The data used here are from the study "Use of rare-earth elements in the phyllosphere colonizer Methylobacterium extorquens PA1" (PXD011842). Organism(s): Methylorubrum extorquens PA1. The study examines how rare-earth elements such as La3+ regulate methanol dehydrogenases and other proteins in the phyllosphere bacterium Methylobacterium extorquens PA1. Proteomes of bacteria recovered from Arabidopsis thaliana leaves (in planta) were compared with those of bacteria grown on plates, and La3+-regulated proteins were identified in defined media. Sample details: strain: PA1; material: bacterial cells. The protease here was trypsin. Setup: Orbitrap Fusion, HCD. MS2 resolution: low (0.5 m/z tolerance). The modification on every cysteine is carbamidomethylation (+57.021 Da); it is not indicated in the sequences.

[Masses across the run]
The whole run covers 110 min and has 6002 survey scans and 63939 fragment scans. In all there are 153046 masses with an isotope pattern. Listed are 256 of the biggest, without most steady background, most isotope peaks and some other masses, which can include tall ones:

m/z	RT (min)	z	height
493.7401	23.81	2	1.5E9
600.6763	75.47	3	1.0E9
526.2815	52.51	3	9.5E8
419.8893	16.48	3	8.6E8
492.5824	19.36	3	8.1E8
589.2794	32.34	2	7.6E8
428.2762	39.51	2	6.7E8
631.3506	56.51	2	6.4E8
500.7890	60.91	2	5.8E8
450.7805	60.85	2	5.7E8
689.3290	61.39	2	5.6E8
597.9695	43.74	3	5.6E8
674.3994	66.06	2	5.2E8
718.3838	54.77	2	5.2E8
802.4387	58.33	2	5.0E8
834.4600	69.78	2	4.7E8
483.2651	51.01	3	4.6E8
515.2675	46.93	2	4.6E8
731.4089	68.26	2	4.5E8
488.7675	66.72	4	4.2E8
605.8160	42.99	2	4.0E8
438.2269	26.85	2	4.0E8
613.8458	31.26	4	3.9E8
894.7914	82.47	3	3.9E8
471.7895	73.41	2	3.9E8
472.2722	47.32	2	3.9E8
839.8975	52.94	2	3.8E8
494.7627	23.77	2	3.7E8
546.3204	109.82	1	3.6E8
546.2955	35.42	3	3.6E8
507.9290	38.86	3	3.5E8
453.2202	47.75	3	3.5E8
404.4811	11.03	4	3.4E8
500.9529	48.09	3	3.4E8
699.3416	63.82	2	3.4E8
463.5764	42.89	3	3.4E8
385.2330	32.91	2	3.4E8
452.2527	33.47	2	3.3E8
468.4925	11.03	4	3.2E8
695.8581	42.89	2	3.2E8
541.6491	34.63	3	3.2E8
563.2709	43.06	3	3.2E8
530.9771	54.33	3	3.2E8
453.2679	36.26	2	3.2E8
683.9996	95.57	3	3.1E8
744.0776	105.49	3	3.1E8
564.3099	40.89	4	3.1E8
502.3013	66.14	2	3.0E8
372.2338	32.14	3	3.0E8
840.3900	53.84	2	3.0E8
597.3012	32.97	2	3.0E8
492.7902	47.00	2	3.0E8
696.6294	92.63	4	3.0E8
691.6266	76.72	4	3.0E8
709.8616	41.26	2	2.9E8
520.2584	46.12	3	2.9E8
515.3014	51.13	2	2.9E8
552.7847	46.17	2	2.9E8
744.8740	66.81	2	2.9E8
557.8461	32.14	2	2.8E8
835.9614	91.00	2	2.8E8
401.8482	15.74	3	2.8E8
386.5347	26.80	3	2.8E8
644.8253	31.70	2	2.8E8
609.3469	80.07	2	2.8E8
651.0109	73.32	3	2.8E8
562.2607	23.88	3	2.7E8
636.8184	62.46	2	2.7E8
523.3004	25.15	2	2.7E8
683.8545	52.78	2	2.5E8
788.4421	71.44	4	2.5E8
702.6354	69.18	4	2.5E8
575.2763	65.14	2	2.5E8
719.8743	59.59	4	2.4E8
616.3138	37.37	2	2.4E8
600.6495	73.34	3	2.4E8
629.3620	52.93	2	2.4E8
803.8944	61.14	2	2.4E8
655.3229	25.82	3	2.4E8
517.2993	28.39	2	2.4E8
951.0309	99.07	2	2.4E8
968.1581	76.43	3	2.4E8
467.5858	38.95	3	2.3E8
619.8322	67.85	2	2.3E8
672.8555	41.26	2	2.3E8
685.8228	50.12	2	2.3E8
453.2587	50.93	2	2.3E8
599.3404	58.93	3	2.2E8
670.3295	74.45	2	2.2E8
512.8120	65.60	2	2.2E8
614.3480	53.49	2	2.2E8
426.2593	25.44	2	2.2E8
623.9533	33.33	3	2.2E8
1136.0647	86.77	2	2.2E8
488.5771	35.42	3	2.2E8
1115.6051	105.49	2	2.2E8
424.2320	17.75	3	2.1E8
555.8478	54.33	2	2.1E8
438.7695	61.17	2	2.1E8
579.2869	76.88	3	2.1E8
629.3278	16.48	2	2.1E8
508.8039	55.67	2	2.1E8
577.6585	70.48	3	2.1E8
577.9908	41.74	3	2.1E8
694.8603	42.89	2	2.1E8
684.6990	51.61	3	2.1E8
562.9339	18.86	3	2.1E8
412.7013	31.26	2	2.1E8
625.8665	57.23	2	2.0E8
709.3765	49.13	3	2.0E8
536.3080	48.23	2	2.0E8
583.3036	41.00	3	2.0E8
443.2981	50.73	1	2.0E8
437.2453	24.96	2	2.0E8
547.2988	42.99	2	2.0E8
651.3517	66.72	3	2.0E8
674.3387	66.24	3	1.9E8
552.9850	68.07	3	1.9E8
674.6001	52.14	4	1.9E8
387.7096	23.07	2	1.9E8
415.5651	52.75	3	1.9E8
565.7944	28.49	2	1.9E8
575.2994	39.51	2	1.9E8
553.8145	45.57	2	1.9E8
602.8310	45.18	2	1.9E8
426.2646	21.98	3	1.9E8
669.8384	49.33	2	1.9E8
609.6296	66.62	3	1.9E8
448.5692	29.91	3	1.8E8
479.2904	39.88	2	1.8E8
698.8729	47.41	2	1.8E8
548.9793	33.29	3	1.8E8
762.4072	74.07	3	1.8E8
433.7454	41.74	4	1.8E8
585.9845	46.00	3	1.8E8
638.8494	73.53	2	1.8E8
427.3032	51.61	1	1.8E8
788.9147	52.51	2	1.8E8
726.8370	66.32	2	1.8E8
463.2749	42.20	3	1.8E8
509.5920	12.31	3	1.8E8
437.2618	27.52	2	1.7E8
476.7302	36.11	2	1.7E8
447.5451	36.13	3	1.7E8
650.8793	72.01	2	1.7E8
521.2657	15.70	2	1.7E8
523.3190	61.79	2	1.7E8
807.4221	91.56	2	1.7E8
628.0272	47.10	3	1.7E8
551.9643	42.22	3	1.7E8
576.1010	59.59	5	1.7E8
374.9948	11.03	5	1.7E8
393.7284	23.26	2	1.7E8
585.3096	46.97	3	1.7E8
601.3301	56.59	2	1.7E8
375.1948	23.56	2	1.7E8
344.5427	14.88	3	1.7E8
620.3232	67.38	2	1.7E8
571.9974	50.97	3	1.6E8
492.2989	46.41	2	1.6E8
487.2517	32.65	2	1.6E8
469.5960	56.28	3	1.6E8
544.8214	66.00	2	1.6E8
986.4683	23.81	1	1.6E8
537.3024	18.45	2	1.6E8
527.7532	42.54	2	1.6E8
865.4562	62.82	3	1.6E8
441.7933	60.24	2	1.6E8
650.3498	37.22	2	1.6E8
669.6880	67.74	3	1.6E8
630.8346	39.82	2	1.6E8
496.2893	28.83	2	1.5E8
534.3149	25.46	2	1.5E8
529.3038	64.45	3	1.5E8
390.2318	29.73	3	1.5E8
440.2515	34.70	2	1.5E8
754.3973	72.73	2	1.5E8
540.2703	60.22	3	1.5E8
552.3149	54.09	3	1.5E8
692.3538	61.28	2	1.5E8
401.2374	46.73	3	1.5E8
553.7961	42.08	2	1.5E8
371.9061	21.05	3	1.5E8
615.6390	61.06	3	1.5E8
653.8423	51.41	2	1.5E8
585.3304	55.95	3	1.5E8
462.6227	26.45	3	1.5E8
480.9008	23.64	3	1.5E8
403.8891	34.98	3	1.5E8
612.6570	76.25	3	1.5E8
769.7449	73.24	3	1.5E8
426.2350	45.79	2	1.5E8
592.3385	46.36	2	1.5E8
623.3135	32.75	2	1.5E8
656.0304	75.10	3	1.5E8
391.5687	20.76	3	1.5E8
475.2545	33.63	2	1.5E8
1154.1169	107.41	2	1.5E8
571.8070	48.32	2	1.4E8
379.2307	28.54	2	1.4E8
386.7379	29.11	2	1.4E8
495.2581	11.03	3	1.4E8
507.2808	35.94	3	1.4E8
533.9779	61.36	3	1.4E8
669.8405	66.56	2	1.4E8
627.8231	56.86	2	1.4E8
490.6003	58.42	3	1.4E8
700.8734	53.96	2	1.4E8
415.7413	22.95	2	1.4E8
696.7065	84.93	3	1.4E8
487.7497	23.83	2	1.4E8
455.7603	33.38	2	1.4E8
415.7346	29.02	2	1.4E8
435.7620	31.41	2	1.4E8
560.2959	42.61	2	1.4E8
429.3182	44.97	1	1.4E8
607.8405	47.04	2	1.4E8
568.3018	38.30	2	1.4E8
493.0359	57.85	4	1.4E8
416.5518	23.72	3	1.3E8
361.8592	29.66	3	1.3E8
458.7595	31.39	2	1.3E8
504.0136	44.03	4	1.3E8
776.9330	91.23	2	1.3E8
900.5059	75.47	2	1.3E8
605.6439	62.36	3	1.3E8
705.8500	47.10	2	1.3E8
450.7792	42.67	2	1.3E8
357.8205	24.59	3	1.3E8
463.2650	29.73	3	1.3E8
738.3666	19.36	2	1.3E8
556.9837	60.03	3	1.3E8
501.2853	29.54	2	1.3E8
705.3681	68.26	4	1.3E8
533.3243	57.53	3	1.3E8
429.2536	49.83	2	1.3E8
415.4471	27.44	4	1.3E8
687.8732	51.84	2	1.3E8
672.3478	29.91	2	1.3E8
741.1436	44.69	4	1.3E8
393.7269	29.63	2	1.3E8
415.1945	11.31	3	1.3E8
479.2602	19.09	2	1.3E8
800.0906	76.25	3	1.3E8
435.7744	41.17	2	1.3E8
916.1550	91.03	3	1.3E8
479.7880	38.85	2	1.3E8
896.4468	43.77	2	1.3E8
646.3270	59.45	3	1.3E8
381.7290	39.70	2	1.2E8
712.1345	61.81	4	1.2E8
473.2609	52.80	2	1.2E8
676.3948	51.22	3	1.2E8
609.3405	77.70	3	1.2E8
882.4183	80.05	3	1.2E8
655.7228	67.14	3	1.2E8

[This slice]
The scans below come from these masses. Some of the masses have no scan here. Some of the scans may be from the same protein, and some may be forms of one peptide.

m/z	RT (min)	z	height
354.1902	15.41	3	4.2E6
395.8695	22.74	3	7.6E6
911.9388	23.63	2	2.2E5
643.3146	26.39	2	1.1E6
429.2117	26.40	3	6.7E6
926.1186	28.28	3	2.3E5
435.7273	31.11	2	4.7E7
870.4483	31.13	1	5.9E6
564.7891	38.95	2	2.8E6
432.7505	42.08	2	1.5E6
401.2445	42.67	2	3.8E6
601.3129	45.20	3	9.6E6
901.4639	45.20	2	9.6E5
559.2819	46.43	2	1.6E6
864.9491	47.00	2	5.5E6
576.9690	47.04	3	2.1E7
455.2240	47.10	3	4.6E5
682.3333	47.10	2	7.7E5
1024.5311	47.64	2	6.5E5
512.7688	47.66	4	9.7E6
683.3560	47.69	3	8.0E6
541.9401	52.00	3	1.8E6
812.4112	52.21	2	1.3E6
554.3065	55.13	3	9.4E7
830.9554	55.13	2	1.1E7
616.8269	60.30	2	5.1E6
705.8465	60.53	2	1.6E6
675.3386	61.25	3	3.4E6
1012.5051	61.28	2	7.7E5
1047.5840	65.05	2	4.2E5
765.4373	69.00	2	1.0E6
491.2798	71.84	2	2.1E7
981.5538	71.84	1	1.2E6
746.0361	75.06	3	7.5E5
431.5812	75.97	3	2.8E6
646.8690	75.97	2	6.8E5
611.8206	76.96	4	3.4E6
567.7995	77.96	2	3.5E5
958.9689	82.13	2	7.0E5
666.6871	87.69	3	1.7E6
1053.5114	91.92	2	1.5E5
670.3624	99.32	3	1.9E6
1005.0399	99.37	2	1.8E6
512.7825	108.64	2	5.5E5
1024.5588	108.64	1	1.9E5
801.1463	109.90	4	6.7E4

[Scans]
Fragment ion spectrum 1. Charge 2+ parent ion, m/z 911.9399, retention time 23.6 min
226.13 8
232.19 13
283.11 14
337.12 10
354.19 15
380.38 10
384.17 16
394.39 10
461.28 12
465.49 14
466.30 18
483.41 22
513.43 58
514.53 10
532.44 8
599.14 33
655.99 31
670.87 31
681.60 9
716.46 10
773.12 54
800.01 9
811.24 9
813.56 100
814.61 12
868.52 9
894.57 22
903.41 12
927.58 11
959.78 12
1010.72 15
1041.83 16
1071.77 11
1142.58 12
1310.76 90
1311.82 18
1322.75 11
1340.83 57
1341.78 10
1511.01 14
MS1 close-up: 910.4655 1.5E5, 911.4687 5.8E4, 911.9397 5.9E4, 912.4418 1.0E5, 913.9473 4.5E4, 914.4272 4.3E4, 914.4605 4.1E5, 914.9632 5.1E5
Interpreted peaks: 232.19: y2 | 461.28: y4 | 532.44: y5 | 716.46: y7 | 813.56: y8 | 927.58: y9 | 1041.83: y11 | 1142.58: y12 | 1310.76: y14 | 655.99: y14++ | 1511.01: y16 | 384.17: b4 | 513.43: b5 | 681.60: b7 | 1010.72: b11 | 811.24: y17-H2O++ | 868.52: y18++ or a10 | 514.53: b5 M+1 | 814.61: y8 M+1 | 1311.82: y14 M+1
Peptide candidates:
* SPQAEPATGGNPPSAQTGR (prob. 0.85)
* other (prob. 0.15)

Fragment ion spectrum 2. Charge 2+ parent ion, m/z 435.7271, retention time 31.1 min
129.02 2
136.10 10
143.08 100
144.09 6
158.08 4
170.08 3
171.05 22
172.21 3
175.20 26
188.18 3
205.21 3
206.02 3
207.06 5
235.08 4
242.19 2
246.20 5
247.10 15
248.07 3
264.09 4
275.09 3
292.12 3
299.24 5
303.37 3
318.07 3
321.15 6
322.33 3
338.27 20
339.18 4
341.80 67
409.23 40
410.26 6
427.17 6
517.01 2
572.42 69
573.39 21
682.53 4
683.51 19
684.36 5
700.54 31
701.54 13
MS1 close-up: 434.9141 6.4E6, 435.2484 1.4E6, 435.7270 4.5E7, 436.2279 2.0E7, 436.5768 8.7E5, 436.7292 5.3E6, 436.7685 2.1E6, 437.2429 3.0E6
Interpreted peaks: 175.20: y1 | 338.27: y2 | 409.23: y3 | 572.42: y4 | 700.54: y5 | 171.05: b2 | 299.24: b3 | 158.08: y1-NH3 | 321.15: y2-NH3 | 683.51: y5-NH3 | 143.08: a2 | 136.10: Imm-Y | 410.26: y3 M+1 | 573.39: y4 M+1 | 684.36: y5-NH3 M+1 | 701.54: y5 M+1
Peptide candidates:
* GLQYAYR (prob. 0.99)
Source protein: Large ribosomal subunit protein bL20 (rplT, A9W371, Methylorubrum extorquens)

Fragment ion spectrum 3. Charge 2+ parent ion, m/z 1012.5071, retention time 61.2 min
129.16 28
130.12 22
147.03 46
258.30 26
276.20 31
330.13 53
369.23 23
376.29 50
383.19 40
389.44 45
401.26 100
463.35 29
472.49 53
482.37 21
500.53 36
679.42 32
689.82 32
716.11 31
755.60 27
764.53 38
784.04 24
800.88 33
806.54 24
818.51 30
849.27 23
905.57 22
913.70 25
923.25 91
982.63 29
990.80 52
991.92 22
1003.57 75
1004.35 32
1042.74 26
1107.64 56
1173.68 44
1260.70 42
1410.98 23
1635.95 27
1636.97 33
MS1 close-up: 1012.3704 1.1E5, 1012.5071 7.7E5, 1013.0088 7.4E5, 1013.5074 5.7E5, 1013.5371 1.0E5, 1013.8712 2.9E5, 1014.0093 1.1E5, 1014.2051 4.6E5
Interpreted peaks: 147.03: y1 | 276.20: y2 | 389.44: y3 | 764.53: y6 | 982.63: y8 | 1410.98: y12 | 784.04: y13++ | 905.57: y16++ | 913.70: b9 | 1042.74: b10 | 1173.68: b11 | 1260.70: b12 | 679.42: b13++ | 1635.95: b15 | 818.51: b15++ | 129.16: y1-H2O | 258.30: a3 | 1003.57: precursor-H2O++ | 1636.97: b15 M+1
Peptide candidates:
* TLAGDRVTVEMSPYDLEK (prob. 0.99)
Source protein: Translation initiation factor IF-1 (infA, A0A1S1P2X5, Methylorubrum extorquens)

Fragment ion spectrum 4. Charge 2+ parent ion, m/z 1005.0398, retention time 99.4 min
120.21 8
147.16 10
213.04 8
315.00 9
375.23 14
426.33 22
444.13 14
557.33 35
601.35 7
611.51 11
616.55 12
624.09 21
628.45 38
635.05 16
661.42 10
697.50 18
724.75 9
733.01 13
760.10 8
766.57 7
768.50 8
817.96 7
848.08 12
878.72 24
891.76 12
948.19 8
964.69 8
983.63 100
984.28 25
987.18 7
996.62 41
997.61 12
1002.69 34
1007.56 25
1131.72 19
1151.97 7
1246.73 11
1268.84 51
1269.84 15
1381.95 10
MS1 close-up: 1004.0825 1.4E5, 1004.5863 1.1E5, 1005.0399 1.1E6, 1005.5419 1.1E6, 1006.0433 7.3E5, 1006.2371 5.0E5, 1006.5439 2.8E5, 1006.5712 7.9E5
Interpreted peaks: 147.16: y1 | 375.23: y3 | 616.55: y6 | 1002.69: y10 | 1131.72: y11 | 1268.84: y12 | 635.05: y12++ | 1381.95: y13 | 848.08: y16++ | 891.76: y17++ | 948.19: y18++ | 444.13: b4 | 557.33: b5 | 628.45: b6 | 878.72: b8 | 1007.56: b9 | 1246.73: b12 | 624.09: b12++ | 697.50: b13++ | 733.01: b14++ | 768.50: b15++ | 817.96: b16++ | 426.33: b4-H2O | 120.21: Imm-F | 1269.84: y12 M+1
Peptide candidates:
* (+43.01)-ALSELAIHEPAAFAAVVEK (prob. 0.85)
* other (prob. 0.15)
Source protein: Large ribosomal subunit protein bL20 (rplT, A9W371, Methylorubrum extorquens)

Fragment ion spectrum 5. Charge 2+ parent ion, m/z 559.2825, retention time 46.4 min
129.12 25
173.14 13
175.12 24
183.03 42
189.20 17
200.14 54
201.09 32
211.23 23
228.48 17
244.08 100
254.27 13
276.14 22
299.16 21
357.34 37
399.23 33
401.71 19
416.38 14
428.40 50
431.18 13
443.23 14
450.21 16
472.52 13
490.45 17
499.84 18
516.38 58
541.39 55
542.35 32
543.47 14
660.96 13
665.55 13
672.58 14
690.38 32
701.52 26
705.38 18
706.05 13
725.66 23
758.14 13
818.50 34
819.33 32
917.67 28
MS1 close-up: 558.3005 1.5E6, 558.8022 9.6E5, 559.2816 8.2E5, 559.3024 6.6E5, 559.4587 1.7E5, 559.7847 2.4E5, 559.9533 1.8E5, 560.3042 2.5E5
Interpreted peaks: 244.08: y2 | 357.34: y3 | 428.40: y4 | 541.39: y5 | 701.52: y6 | 917.67: y8 | 690.38: b6 | 129.12: y1-H2O | 183.03: b2-H2O | 399.23: b4-H2O | 173.14: a2
Peptide candidates:
* EADTCLALPK (prob. 0.99)
Source protein: KpsF/GutQ family protein (BK022_27585, A0A1S1NF75, Methylorubrum extorquens)

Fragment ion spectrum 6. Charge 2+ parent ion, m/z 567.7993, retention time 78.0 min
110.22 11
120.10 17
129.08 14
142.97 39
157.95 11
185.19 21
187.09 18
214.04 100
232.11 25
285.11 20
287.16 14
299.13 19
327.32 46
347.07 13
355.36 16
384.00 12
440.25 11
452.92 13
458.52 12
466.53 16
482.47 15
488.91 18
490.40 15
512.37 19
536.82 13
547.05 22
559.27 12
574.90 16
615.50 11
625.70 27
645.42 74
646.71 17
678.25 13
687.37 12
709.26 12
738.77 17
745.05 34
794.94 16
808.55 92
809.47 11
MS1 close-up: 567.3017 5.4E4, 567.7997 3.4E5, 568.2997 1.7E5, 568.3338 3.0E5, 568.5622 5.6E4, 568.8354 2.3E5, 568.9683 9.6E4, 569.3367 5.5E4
Interpreted peaks: 232.11: y2 | 347.07: y3 | 645.42: y6 | 808.55: y7 | 142.97: b1 | 214.04: b2 | 327.32: b3 | 490.40: b4 | 299.13: a3 | 809.47: y7 M+1
Peptide candidates:
* (+43.01)-VALYGLQDGR (prob. 0.90)
Source protein: Cell envelope protein SmpA (BK022_07570, A0A1S1P753, Methylorubrum extorquens)

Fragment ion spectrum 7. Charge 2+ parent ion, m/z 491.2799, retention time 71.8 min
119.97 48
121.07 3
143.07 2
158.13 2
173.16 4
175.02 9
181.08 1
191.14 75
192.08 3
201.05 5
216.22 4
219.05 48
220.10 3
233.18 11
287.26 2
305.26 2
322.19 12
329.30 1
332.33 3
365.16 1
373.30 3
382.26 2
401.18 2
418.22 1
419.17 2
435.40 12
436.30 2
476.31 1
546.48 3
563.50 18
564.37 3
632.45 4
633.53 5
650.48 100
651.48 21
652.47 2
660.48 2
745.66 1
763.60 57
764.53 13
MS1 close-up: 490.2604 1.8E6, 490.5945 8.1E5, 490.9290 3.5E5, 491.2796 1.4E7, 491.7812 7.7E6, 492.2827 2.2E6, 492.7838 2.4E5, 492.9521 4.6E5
Interpreted peaks: 322.19: y2 | 435.40: y3 | 563.50: y4 | 650.48: y5 | 763.60: y6 | 382.26: y6++ | 219.05: b2 | 332.33: b3 | 660.48: b6 | 305.26: y2-NH3 | 546.48: y4-NH3 | 633.53: y5-NH3 | 373.30: y6-H2O++ | 191.14: a2 | 436.30: y3 M+1 | 564.37: y4 M+1 | 651.48: y5 M+1 | 764.53: y6 M+1
Peptide candidates:
* AFISQLFR (prob. 0.99)
Source protein: Cell envelope protein SmpA (BK022_07570, A0A1S1P753, Methylorubrum extorquens)

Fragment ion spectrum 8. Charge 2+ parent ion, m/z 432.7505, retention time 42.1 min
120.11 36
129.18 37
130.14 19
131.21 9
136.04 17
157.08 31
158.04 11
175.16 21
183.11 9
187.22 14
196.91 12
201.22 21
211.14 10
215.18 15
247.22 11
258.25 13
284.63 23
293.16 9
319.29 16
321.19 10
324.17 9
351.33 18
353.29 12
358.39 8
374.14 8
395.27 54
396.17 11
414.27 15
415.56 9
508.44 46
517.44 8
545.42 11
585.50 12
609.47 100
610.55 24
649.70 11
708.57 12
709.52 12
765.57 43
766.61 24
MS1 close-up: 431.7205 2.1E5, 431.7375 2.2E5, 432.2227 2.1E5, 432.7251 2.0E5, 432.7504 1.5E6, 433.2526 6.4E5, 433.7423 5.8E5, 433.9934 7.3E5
Interpreted peaks: 175.16: y1 | 395.27: y3 | 508.44: y4 | 609.47: y5 | 708.57: y6 | 765.57: y7 | 157.08: b2 | 129.18: a2 | 136.04: Imm-Y | 396.17: y3 M+1 | 610.55: y5 M+1 | 766.61: y7 M+1
Peptide candidates:
* VGVTLGYR (prob. 0.99)
Source protein: Orf4; putative (O05117, Methylorubrum extorquens)

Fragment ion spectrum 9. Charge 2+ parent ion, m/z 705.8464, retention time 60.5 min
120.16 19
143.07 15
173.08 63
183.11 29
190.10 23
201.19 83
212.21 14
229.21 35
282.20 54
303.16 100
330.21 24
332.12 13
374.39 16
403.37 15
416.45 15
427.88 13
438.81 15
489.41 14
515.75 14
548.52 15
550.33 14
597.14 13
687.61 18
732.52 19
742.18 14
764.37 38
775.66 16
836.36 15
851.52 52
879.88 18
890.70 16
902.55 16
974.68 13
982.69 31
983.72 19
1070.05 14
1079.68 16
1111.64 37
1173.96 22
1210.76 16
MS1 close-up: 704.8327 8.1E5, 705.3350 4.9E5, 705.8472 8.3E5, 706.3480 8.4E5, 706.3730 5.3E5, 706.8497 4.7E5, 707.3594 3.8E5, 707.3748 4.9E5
Interpreted peaks: 764.37: y6 | 851.52: y7 | 982.69: y8 | 1111.64: y9 | 1210.76: y10 | 201.19: b2 | 183.11: b2-H2O | 282.20: b3-H2O | 173.08: a2 | 983.72: y8 M+1
Peptide candidates:
* VTVEMSPYDLEK (prob. 0.90)
Source protein: Translation initiation factor IF-1 (infA, A0A1S1P2X5, Methylorubrum extorquens)

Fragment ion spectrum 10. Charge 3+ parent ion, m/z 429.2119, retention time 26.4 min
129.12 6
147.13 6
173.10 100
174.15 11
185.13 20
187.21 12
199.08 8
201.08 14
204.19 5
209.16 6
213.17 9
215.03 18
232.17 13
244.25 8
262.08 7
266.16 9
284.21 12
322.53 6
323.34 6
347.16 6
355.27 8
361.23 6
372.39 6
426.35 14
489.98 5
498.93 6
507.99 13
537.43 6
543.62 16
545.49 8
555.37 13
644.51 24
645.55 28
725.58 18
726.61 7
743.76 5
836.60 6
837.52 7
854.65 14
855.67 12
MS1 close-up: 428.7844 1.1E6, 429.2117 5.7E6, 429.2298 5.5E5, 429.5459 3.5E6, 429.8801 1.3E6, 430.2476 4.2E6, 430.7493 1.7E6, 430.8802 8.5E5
Interpreted peaks: 147.13: y1 | 284.21: y2 | 355.27: y3 | 426.35: y4 | 555.37: y5 | 725.58: y7 | 854.65: y8 | 507.99: y9++ | 543.62: y10++ | 201.08: b2 | 129.12: y1-H2O | 266.16: y2-H2O | 537.43: y5-H2O | 837.52: y8-NH3 | 498.93: y9-H2O++ | 173.10: a2 | 244.25: a3 | 726.61: y7 M+1
Peptide candidates:
* SLACEGIEAAHK (prob. 0.99)
Source protein: Universal stress protein (BK022_10360, A0A1S1P5Z4, Methylorubrum extorquens)

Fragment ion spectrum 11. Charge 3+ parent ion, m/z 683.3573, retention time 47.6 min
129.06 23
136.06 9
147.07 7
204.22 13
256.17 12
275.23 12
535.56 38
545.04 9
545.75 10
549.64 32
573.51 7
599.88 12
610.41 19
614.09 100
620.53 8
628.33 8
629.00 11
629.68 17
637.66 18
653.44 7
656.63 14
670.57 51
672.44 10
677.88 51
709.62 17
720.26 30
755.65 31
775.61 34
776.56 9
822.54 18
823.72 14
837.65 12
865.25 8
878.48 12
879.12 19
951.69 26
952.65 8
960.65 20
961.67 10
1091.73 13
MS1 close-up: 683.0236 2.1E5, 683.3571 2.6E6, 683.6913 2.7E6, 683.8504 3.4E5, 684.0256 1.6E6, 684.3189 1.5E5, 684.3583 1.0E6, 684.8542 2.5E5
Interpreted peaks: 147.07: y1 | 204.22: y2 | 275.23: y3 | 610.41: y6 | 709.62: y7 | 822.54: y8 | 545.04: y10++ | 573.51: y11++ | 637.66: y12++ | 865.25: y16++ | 775.61: b6 | 960.65: b8 | 549.64: b9++ | 614.09: b10++ | 670.57: b11++ | 720.26: b12++ | 755.65: b13++ | 951.69: y9 or b17++ | 776.56: b6 M+1 | 961.67: b8 M+1
Peptide candidates:
* YRVQLDQGHEIVAYTAGK (prob. 0.99)
Source protein: Translation initiation factor IF-1 (infA, A0A1S1P2X5, Methylorubrum extorquens)

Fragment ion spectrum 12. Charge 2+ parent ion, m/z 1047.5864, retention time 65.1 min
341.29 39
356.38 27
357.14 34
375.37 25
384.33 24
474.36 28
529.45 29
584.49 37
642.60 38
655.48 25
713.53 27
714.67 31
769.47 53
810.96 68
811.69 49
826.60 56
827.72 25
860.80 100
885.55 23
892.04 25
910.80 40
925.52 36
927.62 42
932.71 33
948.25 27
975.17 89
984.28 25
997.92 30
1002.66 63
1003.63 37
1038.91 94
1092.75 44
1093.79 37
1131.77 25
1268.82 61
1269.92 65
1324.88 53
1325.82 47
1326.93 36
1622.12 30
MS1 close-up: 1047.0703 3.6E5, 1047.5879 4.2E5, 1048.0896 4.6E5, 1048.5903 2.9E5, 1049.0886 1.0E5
Compared with scan 4, the neutral mass is about 85.09 Da heavier. Shared peaks include scan 4's y3, y10, y11, y12 and y18++. Moved by the same mass, divided by the ion's charge: that scan's b4 to 529.45 (b5 here), b5 to 642.60 (b6 here), b6 to 713.53 (b7 here), b9 to 1092.75 (b10 here), b16++ to 860.80 (b17++ here).
Interpreted peaks: 375.37: y3 | 474.36: y4 | 1002.66: y10 | 1131.77: y11 | 1268.82: y12 | 948.25: y18++ | 529.45: b5 | 642.60: b6 | 713.53: b7 | 826.60: b8 | 1092.75: b10 | 860.80: b17++ | 1038.91: precursor-H2O++ | 827.72: b8 M+1 | 1003.63: y10 M+1 | 1093.79: b10 M+1
Peptide candidates:
* KALSELAIHEPAAFAAVVEK (prob. 0.90)
Source protein: Large ribosomal subunit protein bL20 (rplT, A9W371, Methylorubrum extorquens)

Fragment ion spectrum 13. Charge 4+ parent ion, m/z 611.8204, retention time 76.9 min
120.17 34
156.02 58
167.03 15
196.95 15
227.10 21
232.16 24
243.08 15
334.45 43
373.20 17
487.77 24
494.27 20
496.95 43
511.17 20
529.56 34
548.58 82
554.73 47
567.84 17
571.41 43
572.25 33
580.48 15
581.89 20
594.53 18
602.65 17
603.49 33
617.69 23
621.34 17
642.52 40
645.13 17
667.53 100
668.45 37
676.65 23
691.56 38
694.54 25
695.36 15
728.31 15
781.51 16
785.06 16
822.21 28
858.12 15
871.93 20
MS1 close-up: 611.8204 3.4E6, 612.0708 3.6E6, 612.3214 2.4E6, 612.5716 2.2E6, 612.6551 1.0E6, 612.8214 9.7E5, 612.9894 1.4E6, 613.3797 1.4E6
Interpreted peaks: 156.02: y1 | 227.10: y2 | 667.53: y6 | 334.45: y6++ | 581.89: y11++ | 691.56: y20+++ | 373.20: b3 | 243.08: b2-NH3 | 232.16: a2 | 120.17: Imm-F | 668.45: y6 M+1
Peptide candidates:
* QMIFGGPTSHILSHATVPVLMAH (prob. 0.90)
Source protein: Universal stress protein (BK022_10360, A0A1S1P5Z4, Methylorubrum extorquens)

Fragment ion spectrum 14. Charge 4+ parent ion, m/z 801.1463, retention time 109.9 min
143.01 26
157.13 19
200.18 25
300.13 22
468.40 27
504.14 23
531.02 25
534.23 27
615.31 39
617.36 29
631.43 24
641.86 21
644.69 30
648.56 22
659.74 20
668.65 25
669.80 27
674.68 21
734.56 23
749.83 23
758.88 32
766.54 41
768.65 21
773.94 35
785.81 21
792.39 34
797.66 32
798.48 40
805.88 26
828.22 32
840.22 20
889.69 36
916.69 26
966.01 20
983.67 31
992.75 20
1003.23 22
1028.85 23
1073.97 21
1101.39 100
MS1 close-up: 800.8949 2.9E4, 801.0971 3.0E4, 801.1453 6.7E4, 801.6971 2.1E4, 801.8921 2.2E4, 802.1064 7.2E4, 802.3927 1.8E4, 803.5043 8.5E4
Interpreted peaks: none
Peptide candidates: unassigned

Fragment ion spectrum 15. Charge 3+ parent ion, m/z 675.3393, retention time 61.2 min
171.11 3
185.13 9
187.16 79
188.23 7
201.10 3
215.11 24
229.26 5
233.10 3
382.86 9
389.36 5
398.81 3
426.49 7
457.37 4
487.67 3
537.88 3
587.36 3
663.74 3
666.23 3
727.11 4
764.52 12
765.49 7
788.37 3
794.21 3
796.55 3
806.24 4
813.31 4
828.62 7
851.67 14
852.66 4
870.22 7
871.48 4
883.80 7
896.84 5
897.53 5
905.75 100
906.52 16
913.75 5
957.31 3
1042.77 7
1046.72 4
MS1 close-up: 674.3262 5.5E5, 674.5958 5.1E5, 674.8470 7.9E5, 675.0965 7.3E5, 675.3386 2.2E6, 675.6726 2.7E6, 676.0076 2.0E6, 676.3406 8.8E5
Same neutral mass as scan 3, in a different charge state and at about the same time. Recurring here: that scan's b9, b10, y3, y6 and y16++.
Interpreted peaks: 389.36: y3 | 764.52: y6 | 382.86: y6++ | 851.67: y7 | 426.49: y7++ | 870.22: y15++ | 905.75: y16++ | 215.11: b2 | 913.75: b9 | 457.37: b9++ | 1042.77: b10 | 587.36: b11++ | 796.55: b8-H2O | 187.16: a2 | 765.49: y6 M+1 | 852.66: y7 M+1
Peptide candidates:
* TLAGDRVTVEMSPYDLEK (prob. 0.90)
Source protein: Translation initiation factor IF-1 (infA, A0A1S1P2X5, Methylorubrum extorquens)

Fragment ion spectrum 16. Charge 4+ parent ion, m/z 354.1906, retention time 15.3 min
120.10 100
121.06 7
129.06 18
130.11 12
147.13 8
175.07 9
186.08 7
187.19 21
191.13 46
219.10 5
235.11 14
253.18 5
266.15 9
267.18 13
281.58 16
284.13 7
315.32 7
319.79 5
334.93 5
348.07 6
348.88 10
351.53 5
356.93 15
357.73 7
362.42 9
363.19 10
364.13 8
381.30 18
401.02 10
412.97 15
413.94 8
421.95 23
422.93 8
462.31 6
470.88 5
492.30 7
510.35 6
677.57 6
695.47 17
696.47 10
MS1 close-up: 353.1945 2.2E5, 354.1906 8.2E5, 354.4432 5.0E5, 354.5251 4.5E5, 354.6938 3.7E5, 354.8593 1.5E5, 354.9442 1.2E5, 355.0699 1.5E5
Interpreted peaks: none
Peptide candidates: no peptide assigned

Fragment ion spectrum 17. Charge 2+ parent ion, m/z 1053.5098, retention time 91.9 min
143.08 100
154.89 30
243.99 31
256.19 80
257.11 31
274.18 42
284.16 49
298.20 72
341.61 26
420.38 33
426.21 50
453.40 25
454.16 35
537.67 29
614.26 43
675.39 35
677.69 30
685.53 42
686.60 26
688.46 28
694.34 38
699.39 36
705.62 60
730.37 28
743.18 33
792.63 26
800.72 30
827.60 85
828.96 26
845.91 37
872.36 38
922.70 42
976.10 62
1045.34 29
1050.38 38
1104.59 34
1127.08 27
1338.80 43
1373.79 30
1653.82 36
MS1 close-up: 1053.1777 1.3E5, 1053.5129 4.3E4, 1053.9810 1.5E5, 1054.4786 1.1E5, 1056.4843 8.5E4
Interpreted peaks: none
Peptide candidates: none found

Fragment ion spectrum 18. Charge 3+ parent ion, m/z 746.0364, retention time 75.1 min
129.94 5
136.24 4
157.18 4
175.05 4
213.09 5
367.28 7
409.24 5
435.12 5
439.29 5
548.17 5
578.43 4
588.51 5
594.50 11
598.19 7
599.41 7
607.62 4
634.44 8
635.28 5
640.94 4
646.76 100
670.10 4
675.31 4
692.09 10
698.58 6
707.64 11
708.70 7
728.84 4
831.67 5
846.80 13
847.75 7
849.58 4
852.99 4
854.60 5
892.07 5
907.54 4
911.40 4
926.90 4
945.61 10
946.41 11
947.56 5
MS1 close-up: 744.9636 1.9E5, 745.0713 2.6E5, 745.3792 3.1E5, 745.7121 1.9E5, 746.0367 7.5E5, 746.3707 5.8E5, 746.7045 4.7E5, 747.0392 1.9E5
Interpreted peaks: 409.24: y3 | 594.50: y5 | 707.64: y6 | 854.60: y7 | 598.19: y11++ | 646.76: y12++ | 634.44: b4 | 846.80: b6 | 945.61: b7 | 692.09: b12++ or y18+++ | 847.75: b6 M+1
Peptide candidates:
* YRWQPDVPPGDAFLGQYAR (prob. 0.99)
Source protein: Universal stress protein (BK022_10360, A0A1S1P5Z4, Methylorubrum extorquens)

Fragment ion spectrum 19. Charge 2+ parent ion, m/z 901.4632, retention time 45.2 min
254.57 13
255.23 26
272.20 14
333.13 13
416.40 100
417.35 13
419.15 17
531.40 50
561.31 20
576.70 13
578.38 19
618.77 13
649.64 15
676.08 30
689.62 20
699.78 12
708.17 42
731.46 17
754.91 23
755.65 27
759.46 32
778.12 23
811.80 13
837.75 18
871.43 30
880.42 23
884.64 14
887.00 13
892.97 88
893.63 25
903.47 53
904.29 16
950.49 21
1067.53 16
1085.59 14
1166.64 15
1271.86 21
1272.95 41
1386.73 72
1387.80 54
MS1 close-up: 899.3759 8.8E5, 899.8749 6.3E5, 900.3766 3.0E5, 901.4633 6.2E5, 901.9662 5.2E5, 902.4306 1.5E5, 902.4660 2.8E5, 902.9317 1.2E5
Interpreted peaks: 272.20: y2 | 416.40: y4 | 531.40: y5 | 871.43: y9 | 419.15: b4 | 1085.59: b11 | 1271.86: b13 | 1386.73: b14 | 255.23: y2-NH3 | 1166.64: y12-NH3 | 1067.53: y11-NH3 or b11-H2O | 417.35: y4 M+1 | 1387.80: b14 M+1
Peptide candidates:
* LFSATVVGRPGADDGSPR (prob. 0.90)
Source protein: Universal stress protein (BK022_10360, A0A1S1P5Z4, Methylorubrum extorquens)

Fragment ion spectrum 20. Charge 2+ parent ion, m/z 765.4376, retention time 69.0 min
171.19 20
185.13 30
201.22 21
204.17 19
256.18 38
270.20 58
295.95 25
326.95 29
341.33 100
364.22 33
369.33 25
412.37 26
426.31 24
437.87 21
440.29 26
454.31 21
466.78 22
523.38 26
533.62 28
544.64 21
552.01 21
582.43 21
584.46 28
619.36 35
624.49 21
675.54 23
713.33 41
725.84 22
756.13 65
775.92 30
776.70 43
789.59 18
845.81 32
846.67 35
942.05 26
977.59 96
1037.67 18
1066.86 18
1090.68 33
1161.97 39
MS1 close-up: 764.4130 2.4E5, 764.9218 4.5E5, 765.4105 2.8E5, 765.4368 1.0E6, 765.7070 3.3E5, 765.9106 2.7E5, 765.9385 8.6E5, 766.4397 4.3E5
Interpreted peaks: 533.62: y5 | 675.54: y7 | 789.59: y8 | 977.59: y10 | 1090.68: y11 | 1161.97: y12 | 270.20: b3 | 369.33: b4 | 440.29: b5 | 341.33: a4 | 412.37: a5 | 756.13: precursor-H2O++
Peptide candidates:
* VGLVAITSNAASTLGR (prob. 0.90)
Source protein: KpsF/GutQ family protein (BK022_27585, A0A1S1NF75, Methylorubrum extorquens)

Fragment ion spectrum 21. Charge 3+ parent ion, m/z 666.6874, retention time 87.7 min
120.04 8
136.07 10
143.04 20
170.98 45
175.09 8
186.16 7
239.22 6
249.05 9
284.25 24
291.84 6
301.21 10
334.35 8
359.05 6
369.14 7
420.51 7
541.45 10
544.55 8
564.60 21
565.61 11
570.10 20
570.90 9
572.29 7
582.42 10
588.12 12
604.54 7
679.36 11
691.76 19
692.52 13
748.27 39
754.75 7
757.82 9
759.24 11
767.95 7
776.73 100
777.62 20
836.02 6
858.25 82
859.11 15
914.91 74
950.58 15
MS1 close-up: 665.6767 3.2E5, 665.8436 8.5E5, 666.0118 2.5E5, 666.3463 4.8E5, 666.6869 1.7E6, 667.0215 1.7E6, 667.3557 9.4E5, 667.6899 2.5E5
Interpreted peaks: 175.09: y1 | 679.36: y5 | 541.45: y8++ | 570.10: y9++ | 691.76: y11++ | 748.27: y12++ | 776.73: y13++ | 858.25: y14++ | 572.29: y14+++ | 914.91: y15++ | 170.98: b2 | 284.25: b3 | 143.04: a2 or b3++ | 120.04: Imm-F | 136.07: Imm-Y
Peptide candidates:
* VALYGLQDGRVFDFIER (prob. 0.99)
Source protein: Cell envelope protein SmpA (BK022_07570, A0A1S1P753, Methylorubrum extorquens)

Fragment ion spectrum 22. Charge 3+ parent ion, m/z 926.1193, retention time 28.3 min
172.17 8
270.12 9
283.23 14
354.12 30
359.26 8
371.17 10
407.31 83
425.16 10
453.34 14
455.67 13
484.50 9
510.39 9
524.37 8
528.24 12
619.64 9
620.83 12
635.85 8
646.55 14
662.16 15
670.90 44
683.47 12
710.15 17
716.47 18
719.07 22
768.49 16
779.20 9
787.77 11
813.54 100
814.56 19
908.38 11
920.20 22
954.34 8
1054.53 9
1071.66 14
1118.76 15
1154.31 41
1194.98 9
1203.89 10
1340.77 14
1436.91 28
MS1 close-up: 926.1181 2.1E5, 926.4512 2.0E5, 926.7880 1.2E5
Interpreted peaks: 716.47: y7 | 813.54: y8 | 407.31: y8++ | 1071.66: y11 | 1340.77: y14 | 670.90: y14++ | 1118.76: y22++ | 1154.31: y23++ | 1203.89: y24++ | 172.17: b2 | 371.17: b5 | 1436.91: b15 | 719.07: b15++ | 662.16: y14-H2O++ | 283.23: b4-NH3 | 453.34: b6-NH3 | 524.37: b7-NH3 | 710.15: b15-H2O++ | 1054.53: y21++ or y11-NH3 | 920.20: precursor-H2O+++ | 814.56: y8 M+1
Peptide candidates:
* GNAGAVAQERGPQAEPATGSNPPSAQTGR (prob. 0.90)
Source protein: Uncharacterized protein (TK0001_4975, A0A2N9AWB2, Methylorubrum extorquens)

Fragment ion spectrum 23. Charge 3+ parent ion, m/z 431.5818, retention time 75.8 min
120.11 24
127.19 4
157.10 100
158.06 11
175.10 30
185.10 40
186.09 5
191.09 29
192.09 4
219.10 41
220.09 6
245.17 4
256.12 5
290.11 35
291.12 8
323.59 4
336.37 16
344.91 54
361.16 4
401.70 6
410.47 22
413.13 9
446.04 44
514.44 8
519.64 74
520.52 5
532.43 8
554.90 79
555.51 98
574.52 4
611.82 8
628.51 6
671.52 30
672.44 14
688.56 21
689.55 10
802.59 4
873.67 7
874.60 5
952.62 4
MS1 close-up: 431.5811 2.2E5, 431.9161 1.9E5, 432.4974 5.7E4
Interpreted peaks: 175.10: y1 | 688.56: y5 | 344.91: y5++ | 410.47: y6++ | 446.04: y7++ | 519.64: y8++ | 554.90: y9++ | 611.82: y10++ | 185.10: b2 | 256.12: b3 | 336.37: y5-NH3++ | 157.10: a2 or y1-H2O | 120.11: Imm-F | 689.55: y5 M+1
Peptide candidates:
* ALAFAMPFLRR (prob. 0.99)
Source protein: Universal stress protein (BK022_10360, A0A1S1P5Z4, Methylorubrum extorquens)

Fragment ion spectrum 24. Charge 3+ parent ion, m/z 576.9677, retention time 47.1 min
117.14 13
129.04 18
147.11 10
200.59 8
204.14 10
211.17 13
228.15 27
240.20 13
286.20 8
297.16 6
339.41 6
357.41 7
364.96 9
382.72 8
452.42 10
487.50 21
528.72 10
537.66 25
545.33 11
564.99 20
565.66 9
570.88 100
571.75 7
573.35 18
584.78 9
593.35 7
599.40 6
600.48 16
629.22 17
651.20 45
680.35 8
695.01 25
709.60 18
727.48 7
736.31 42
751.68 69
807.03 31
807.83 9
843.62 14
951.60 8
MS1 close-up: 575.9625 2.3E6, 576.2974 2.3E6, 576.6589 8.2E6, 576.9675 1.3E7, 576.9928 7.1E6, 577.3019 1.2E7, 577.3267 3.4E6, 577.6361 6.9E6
Relative to scan 11, this peptide measures about 319.17 Da lighter. Recurring here: scan 11's y1, y2, y7 and y11++.
Interpreted peaks: 147.11: y1 | 204.14: y2 | 709.60: y7 | 951.60: y9 | 573.35: y11++ | 382.72: y11+++ | 695.01: y13++ | 751.68: y14++ | 228.15: b2 | 129.04: y1-H2O | 593.35: y6-NH3 | 211.17: b2-NH3 | 570.88: precursor-H2O+++
Peptide candidates:
* VQLDQGHEIVAYTAGK (prob. 0.99)
Source protein: Translation initiation factor IF-1 (infA, A0A1S1P2X5, Methylorubrum extorquens)

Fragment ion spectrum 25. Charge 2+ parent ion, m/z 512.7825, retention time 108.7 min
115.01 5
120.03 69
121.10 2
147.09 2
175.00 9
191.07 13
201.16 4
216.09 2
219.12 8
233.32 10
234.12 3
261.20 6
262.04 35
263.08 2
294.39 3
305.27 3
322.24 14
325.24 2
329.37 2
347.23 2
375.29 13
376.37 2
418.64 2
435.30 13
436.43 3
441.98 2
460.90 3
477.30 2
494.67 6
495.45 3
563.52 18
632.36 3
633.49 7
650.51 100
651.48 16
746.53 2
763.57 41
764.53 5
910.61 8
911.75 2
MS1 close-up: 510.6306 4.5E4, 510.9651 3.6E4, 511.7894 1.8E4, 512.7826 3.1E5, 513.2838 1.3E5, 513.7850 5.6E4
Against scan 7, the neutral mass is about 43.01 Da heavier. Recurring here: that scan's y2, y3, y4, y5 and y6. Moved by the same mass: scan 7's b2 to 262.04, b3 to 375.29.
Interpreted peaks: 175.00: y1 | 322.24: y2 | 435.30: y3 | 563.52: y4 | 650.51: y5 | 763.57: y6 | 910.61: y7 | 115.01: b1 | 262.04: b2 | 375.29: b3 | 305.27: y2-NH3 | 632.36: y5-H2O | 633.49: y5-NH3 | 746.53: y6-NH3 | 347.23: a3 | 120.03: Imm-F | 376.37: b3 M+1 | 436.43: y3 M+1 | 651.48: y5 M+1 | 764.53: y6 M+1 | 911.75: y7 M+1
Peptide candidates:
* (+43.01)-AFISQLFR (prob. 0.85)
* other (prob. 0.15)
Source protein: Cell envelope protein SmpA (BK022_07570, A0A1S1P753, Methylorubrum extorquens)

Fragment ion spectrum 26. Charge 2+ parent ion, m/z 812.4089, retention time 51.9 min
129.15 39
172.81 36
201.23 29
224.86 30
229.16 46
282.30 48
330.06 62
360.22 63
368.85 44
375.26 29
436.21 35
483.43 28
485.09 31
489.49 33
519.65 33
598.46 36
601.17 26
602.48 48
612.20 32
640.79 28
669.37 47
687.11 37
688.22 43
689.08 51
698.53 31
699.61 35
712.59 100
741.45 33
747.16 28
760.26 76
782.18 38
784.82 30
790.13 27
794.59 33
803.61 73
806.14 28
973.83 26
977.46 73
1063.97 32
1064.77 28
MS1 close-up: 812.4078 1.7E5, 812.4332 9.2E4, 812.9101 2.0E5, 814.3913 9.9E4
Interpreted peaks: 360.22: y3 | 602.48: y5 | 977.46: y8 | 598.46: y10++ | 712.59: y12++ | 201.23: b2 | 282.30: b3-H2O | 489.49: y4 or y8++ | 803.61: precursor-H2O++
Peptide candidates:
* VTVEMSPYDLEKGR (prob. 0.99)
Source protein: Translation initiation factor IF-1 (infA, A0A1S1P2X5, Methylorubrum extorquens)

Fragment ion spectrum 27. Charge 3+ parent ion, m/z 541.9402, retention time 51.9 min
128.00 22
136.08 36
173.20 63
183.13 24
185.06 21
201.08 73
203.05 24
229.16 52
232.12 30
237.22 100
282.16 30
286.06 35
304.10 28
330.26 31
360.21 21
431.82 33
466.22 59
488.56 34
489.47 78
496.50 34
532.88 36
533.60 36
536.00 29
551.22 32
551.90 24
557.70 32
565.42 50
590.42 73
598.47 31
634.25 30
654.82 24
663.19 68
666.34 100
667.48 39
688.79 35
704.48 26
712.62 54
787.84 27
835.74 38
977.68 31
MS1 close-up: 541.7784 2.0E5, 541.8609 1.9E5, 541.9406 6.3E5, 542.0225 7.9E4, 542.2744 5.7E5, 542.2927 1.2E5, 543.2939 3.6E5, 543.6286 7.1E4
The same neutral mass as scan 26, at another charge and at about the same time. Shared peaks include that scan's b2, y3, y8, y10++ and y12++.
Interpreted peaks: 232.12: y2 | 360.21: y3 | 977.68: y8 | 532.88: y9++ | 598.47: y10++ | 663.19: y11++ | 712.62: y12++ | 201.08: b2 | 183.13: b2-H2O | 173.20: a2 | 489.47: y4 or y8++ | 536.00: precursor-H2O+++ | 136.08: Imm-Y
Peptide candidates:
* VTVEMSPYDLEKGR (prob. 0.99)
Source protein: Translation initiation factor IF-1 (infA, A0A1S1P2X5, Methylorubrum extorquens)

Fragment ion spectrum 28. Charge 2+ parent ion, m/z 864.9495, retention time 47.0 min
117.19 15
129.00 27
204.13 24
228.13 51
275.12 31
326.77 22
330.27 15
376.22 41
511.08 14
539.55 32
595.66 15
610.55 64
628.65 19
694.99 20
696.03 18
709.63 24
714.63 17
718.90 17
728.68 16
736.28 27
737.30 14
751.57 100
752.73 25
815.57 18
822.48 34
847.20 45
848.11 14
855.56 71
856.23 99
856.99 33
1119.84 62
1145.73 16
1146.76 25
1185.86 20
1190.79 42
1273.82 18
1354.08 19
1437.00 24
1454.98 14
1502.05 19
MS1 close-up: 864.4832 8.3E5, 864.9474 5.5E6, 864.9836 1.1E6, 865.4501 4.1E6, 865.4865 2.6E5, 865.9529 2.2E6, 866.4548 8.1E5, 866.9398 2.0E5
The same neutral mass as scan 24, at another charge and at about the same time. Recurring here: scan 24's b2, y2, y7, y13++ and y14++.
Interpreted peaks: 204.13: y2 | 275.12: y3 | 376.22: y4 | 539.55: y5 | 610.55: y6 | 709.63: y7 | 822.48: y8 | 1145.73: y11 | 1273.82: y12 | 694.99: y13++ | 1502.05: y14 | 751.57: y14++ | 815.57: y15++ | 228.13: b2 | 511.08: b9++ | 1119.84: b10 | 1190.79: b11 | 1354.08: b12 | 1454.98: b13 | 628.65: y12-H2O++ | 1437.00: b13-H2O | 856.23: precursor-H2O++
Peptide candidates:
* VQLDQGHEIVAYTAGK (prob. 0.99)
Source protein: Translation initiation factor IF-1 (infA, A0A1S1P2X5, Methylorubrum extorquens)

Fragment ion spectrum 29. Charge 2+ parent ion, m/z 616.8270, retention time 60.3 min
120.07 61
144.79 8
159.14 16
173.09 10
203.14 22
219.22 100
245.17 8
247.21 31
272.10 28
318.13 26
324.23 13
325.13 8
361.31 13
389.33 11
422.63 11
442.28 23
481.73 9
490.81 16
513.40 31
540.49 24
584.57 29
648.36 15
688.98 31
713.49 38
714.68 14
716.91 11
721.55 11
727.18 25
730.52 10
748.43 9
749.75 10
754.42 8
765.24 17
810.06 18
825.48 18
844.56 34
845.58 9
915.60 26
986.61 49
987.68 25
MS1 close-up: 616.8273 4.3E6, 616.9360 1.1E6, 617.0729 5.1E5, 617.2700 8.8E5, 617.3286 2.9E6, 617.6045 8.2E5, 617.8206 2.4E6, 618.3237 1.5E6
Interpreted peaks: 442.28: y4 | 513.40: y5 | 584.57: y6 | 713.49: y7 | 844.56: y8 | 915.60: y9 | 986.61: y10 | 247.21: b2 | 318.13: b3 | 389.33: b4 | 219.22: a2 | 361.31: a4 | 714.68: y7 M+1 | 845.58: y8 M+1 | 987.68: y10 M+1
Peptide candidates:
* FVAAMEAAGLPR (prob. 0.99)
Source protein: Universal stress protein (BK022_10360, A0A1S1P5Z4, Methylorubrum extorquens)

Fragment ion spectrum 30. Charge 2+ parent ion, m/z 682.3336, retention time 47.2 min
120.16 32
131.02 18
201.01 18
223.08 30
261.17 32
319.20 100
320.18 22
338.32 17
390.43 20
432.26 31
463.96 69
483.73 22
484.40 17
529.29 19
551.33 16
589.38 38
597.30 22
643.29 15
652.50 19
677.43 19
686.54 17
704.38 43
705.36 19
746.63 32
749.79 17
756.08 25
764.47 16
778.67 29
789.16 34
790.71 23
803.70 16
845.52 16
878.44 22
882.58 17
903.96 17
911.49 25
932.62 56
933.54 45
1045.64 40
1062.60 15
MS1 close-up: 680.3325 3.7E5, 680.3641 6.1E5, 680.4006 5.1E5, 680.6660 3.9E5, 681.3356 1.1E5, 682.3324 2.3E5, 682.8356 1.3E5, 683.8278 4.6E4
Interpreted peaks: 589.38: y5 | 704.38: y6 | 932.62: y8 | 1045.64: y9 | 319.20: b3 | 432.26: b4 | 643.29: b6-NH3 | 120.16: Imm-F | 705.36: y6 M+1
Peptide candidates:
* NGFIEVDTGQQR (prob. 0.99)
Source protein: Orf4; putative (O05117, Methylorubrum extorquens)

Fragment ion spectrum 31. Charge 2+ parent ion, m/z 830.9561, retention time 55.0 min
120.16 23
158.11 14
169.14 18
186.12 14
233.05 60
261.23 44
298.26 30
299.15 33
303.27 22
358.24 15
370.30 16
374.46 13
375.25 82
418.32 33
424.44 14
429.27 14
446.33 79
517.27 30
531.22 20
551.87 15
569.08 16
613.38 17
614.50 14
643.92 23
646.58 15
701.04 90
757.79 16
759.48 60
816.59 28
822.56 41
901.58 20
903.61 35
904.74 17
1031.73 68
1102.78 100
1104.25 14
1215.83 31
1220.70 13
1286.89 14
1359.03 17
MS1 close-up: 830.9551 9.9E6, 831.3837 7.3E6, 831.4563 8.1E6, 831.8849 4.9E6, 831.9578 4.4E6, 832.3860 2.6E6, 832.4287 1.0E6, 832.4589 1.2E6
Interpreted peaks: 303.27: y2 | 418.32: y3 | 517.27: y4 | 646.58: y5 | 759.48: y6 | 816.59: y7 | 903.61: y8 | 1031.73: y9 | 1102.78: y10 | 551.87: y10++ | 1215.83: y11 | 1286.89: y12 | 643.92: y12++ | 701.04: y13++ | 261.23: b2 | 375.25: b3 | 446.33: b4 | 358.24: b3-NH3 | 429.27: b4-NH3 | 613.38: b6-NH3 | 904.74: y8 M+1
Peptide candidates:
* FINALAQSGIEVDRK (prob. 0.99)
Source protein: Large ribosomal subunit protein bL20 (rplT, A9W371, Methylorubrum extorquens)

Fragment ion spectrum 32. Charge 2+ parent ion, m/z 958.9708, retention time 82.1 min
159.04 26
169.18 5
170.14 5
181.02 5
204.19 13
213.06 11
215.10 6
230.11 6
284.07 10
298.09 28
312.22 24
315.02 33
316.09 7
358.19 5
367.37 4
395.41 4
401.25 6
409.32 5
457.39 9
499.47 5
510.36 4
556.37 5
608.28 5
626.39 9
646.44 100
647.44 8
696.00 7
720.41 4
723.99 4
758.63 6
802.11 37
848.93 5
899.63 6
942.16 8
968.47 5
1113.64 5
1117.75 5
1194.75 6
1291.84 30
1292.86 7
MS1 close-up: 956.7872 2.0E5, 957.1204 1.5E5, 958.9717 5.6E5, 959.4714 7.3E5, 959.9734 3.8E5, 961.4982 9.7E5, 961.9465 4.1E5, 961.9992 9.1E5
Against scan 18, this peptide measures about 319.16 Da lighter. Recurring here: scan 18's y3 and y12++. Moved by the same mass: that scan's b4 to 315.02 (b2 here), b7 to 626.39 (b5 here).
Interpreted peaks: 409.32: y3 | 1194.75: y11 | 1291.84: y12 | 646.44: y12++ | 696.00: y13++ | 802.11: y15++ | 315.02: b2 | 626.39: b5 | 298.09: b2-NH3 | 395.41: b3-NH3 | 510.36: b4-NH3 | 608.28: b5-H2O | 499.47: a4 | 1292.86: y12 M+1
Peptide candidates:
* WQPDVPPGDAFLGQYAR (prob. 0.90)
Source protein: Universal stress protein (BK022_10360, A0A1S1P5Z4, Methylorubrum extorquens)

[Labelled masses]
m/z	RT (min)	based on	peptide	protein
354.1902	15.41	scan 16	unknown	-
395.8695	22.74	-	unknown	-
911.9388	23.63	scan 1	SPQAEPATGGNPPSAQTGR	-
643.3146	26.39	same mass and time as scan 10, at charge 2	SLACEGIEAAHK	Universal stress protein (A0A1S1P5Z4)
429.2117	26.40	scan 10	SLACEGIEAAHK	Universal stress protein (A0A1S1P5Z4)
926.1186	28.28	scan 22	GNAGAVAQERGPQAEPATGSNPPSAQTGR	Uncharacterized protein (A0A2N9AWB2)
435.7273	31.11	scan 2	GLQYAYR	rplT
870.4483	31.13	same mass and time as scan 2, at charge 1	GLQYAYR	rplT
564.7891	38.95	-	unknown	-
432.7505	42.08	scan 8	VGVTLGYR	Orf4; putative (O05117)
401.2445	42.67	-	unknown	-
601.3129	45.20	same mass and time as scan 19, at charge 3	LFSATVVGRPGADDGSPR	Universal stress protein (A0A1S1P5Z4)
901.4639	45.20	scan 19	LFSATVVGRPGADDGSPR	Universal stress protein (A0A1S1P5Z4)
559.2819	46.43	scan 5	EADTCLALPK	KpsF/GutQ family protein (A0A1S1NF75)
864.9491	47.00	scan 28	VQLDQGHEIVAYTAGK	infA
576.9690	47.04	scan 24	VQLDQGHEIVAYTAGK	infA
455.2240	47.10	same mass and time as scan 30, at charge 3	NGFIEVDTGQQR	Orf4; putative (O05117)
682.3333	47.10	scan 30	NGFIEVDTGQQR	Orf4; putative (O05117)
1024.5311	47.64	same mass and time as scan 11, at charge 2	YRVQLDQGHEIVAYTAGK	infA
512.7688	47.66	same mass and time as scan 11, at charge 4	YRVQLDQGHEIVAYTAGK	infA
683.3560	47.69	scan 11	YRVQLDQGHEIVAYTAGK	infA
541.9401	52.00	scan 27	VTVEMSPYDLEKGR	infA
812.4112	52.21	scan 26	VTVEMSPYDLEKGR	infA
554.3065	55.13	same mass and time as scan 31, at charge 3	FINALAQSGIEVDRK	rplT
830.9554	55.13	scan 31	FINALAQSGIEVDRK	rplT
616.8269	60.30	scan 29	FVAAMEAAGLPR	Universal stress protein (A0A1S1P5Z4)
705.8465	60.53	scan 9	VTVEMSPYDLEK	infA
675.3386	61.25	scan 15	TLAGDRVTVEMSPYDLEK	infA
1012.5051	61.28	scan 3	TLAGDRVTVEMSPYDLEK	infA
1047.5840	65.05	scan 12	KALSELAIHEPAAFAAVVEK	rplT
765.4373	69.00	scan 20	VGLVAITSNAASTLGR	KpsF/GutQ family protein (A0A1S1NF75)
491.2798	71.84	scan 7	AFISQLFR	Cell envelope protein SmpA (A0A1S1P753)
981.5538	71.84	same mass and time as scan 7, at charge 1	AFISQLFR	Cell envelope protein SmpA (A0A1S1P753)
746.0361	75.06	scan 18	YRWQPDVPPGDAFLGQYAR	Universal stress protein (A0A1S1P5Z4)
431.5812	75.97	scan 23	ALAFAMPFLRR	Universal stress protein (A0A1S1P5Z4)
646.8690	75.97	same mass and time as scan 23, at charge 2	ALAFAMPFLRR	Universal stress protein (A0A1S1P5Z4)
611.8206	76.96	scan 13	QMIFGGPTSHILSHATVPVLMAH	Universal stress protein (A0A1S1P5Z4)
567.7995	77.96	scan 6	(+43.01)-VALYGLQDGR	Cell envelope protein SmpA (A0A1S1P753)
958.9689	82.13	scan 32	WQPDVPPGDAFLGQYAR	Universal stress protein (A0A1S1P5Z4)
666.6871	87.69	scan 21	VALYGLQDGRVFDFIER	Cell envelope protein SmpA (A0A1S1P753)
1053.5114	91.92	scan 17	unknown	-
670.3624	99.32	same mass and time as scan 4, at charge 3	(+43.01)-ALSELAIHEPAAFAAVVEK	rplT
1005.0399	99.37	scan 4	(+43.01)-ALSELAIHEPAAFAAVVEK	rplT
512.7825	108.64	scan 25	(+43.01)-AFISQLFR	Cell envelope protein SmpA (A0A1S1P753)
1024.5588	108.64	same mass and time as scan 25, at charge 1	(+43.01)-AFISQLFR	Cell envelope protein SmpA (A0A1S1P753)
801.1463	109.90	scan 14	unknown	-

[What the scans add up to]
- Scans 2, 4, 12 and 31: 4 peptides of Large ribosomal subunit protein bL20 (rplT, A9W371, Methylorubrum extorquens). These scans cover residues 42-48 and 79-112 of its 121 residues.
- Scans 3, 9, 11, 15, 24, 26, 27 and 28: 5 peptides of Translation initiation factor IF-1 (infA, A0A1S1P2X5, Methylorubrum extorquens). These scans cover residues 22-39 and 47-66 of its 91 residues.
- Scans 5 and 20: 2 peptides of KpsF/GutQ family protein (BK022_27585, A0A1S1NF75, Methylorubrum extorquens). These scans cover residues 137-162 of its 340 residues.
- Scans 6, 7, 21 and 25: 3 peptides of Cell envelope protein SmpA (BK022_07570, A0A1S1P753, Methylorubrum extorquens). These scans cover residues 108-124 and 134-141 of its 165 residues.
- Scans 8 and 30: 2 peptides of Orf4; putative (O05117, Methylorubrum extorquens). These scans cover residues 72-79 and 152-163 of its 180 residues.
- Scans 10, 13, 18, 19, 23, 29 and 32: 7 peptides of Universal stress protein (BK022_10360, A0A1S1P5Z4, Methylorubrum extorquens). These scans cover residues 73-84, 103-139, 182-192, 217-228 and 265-287 of its 287 residues.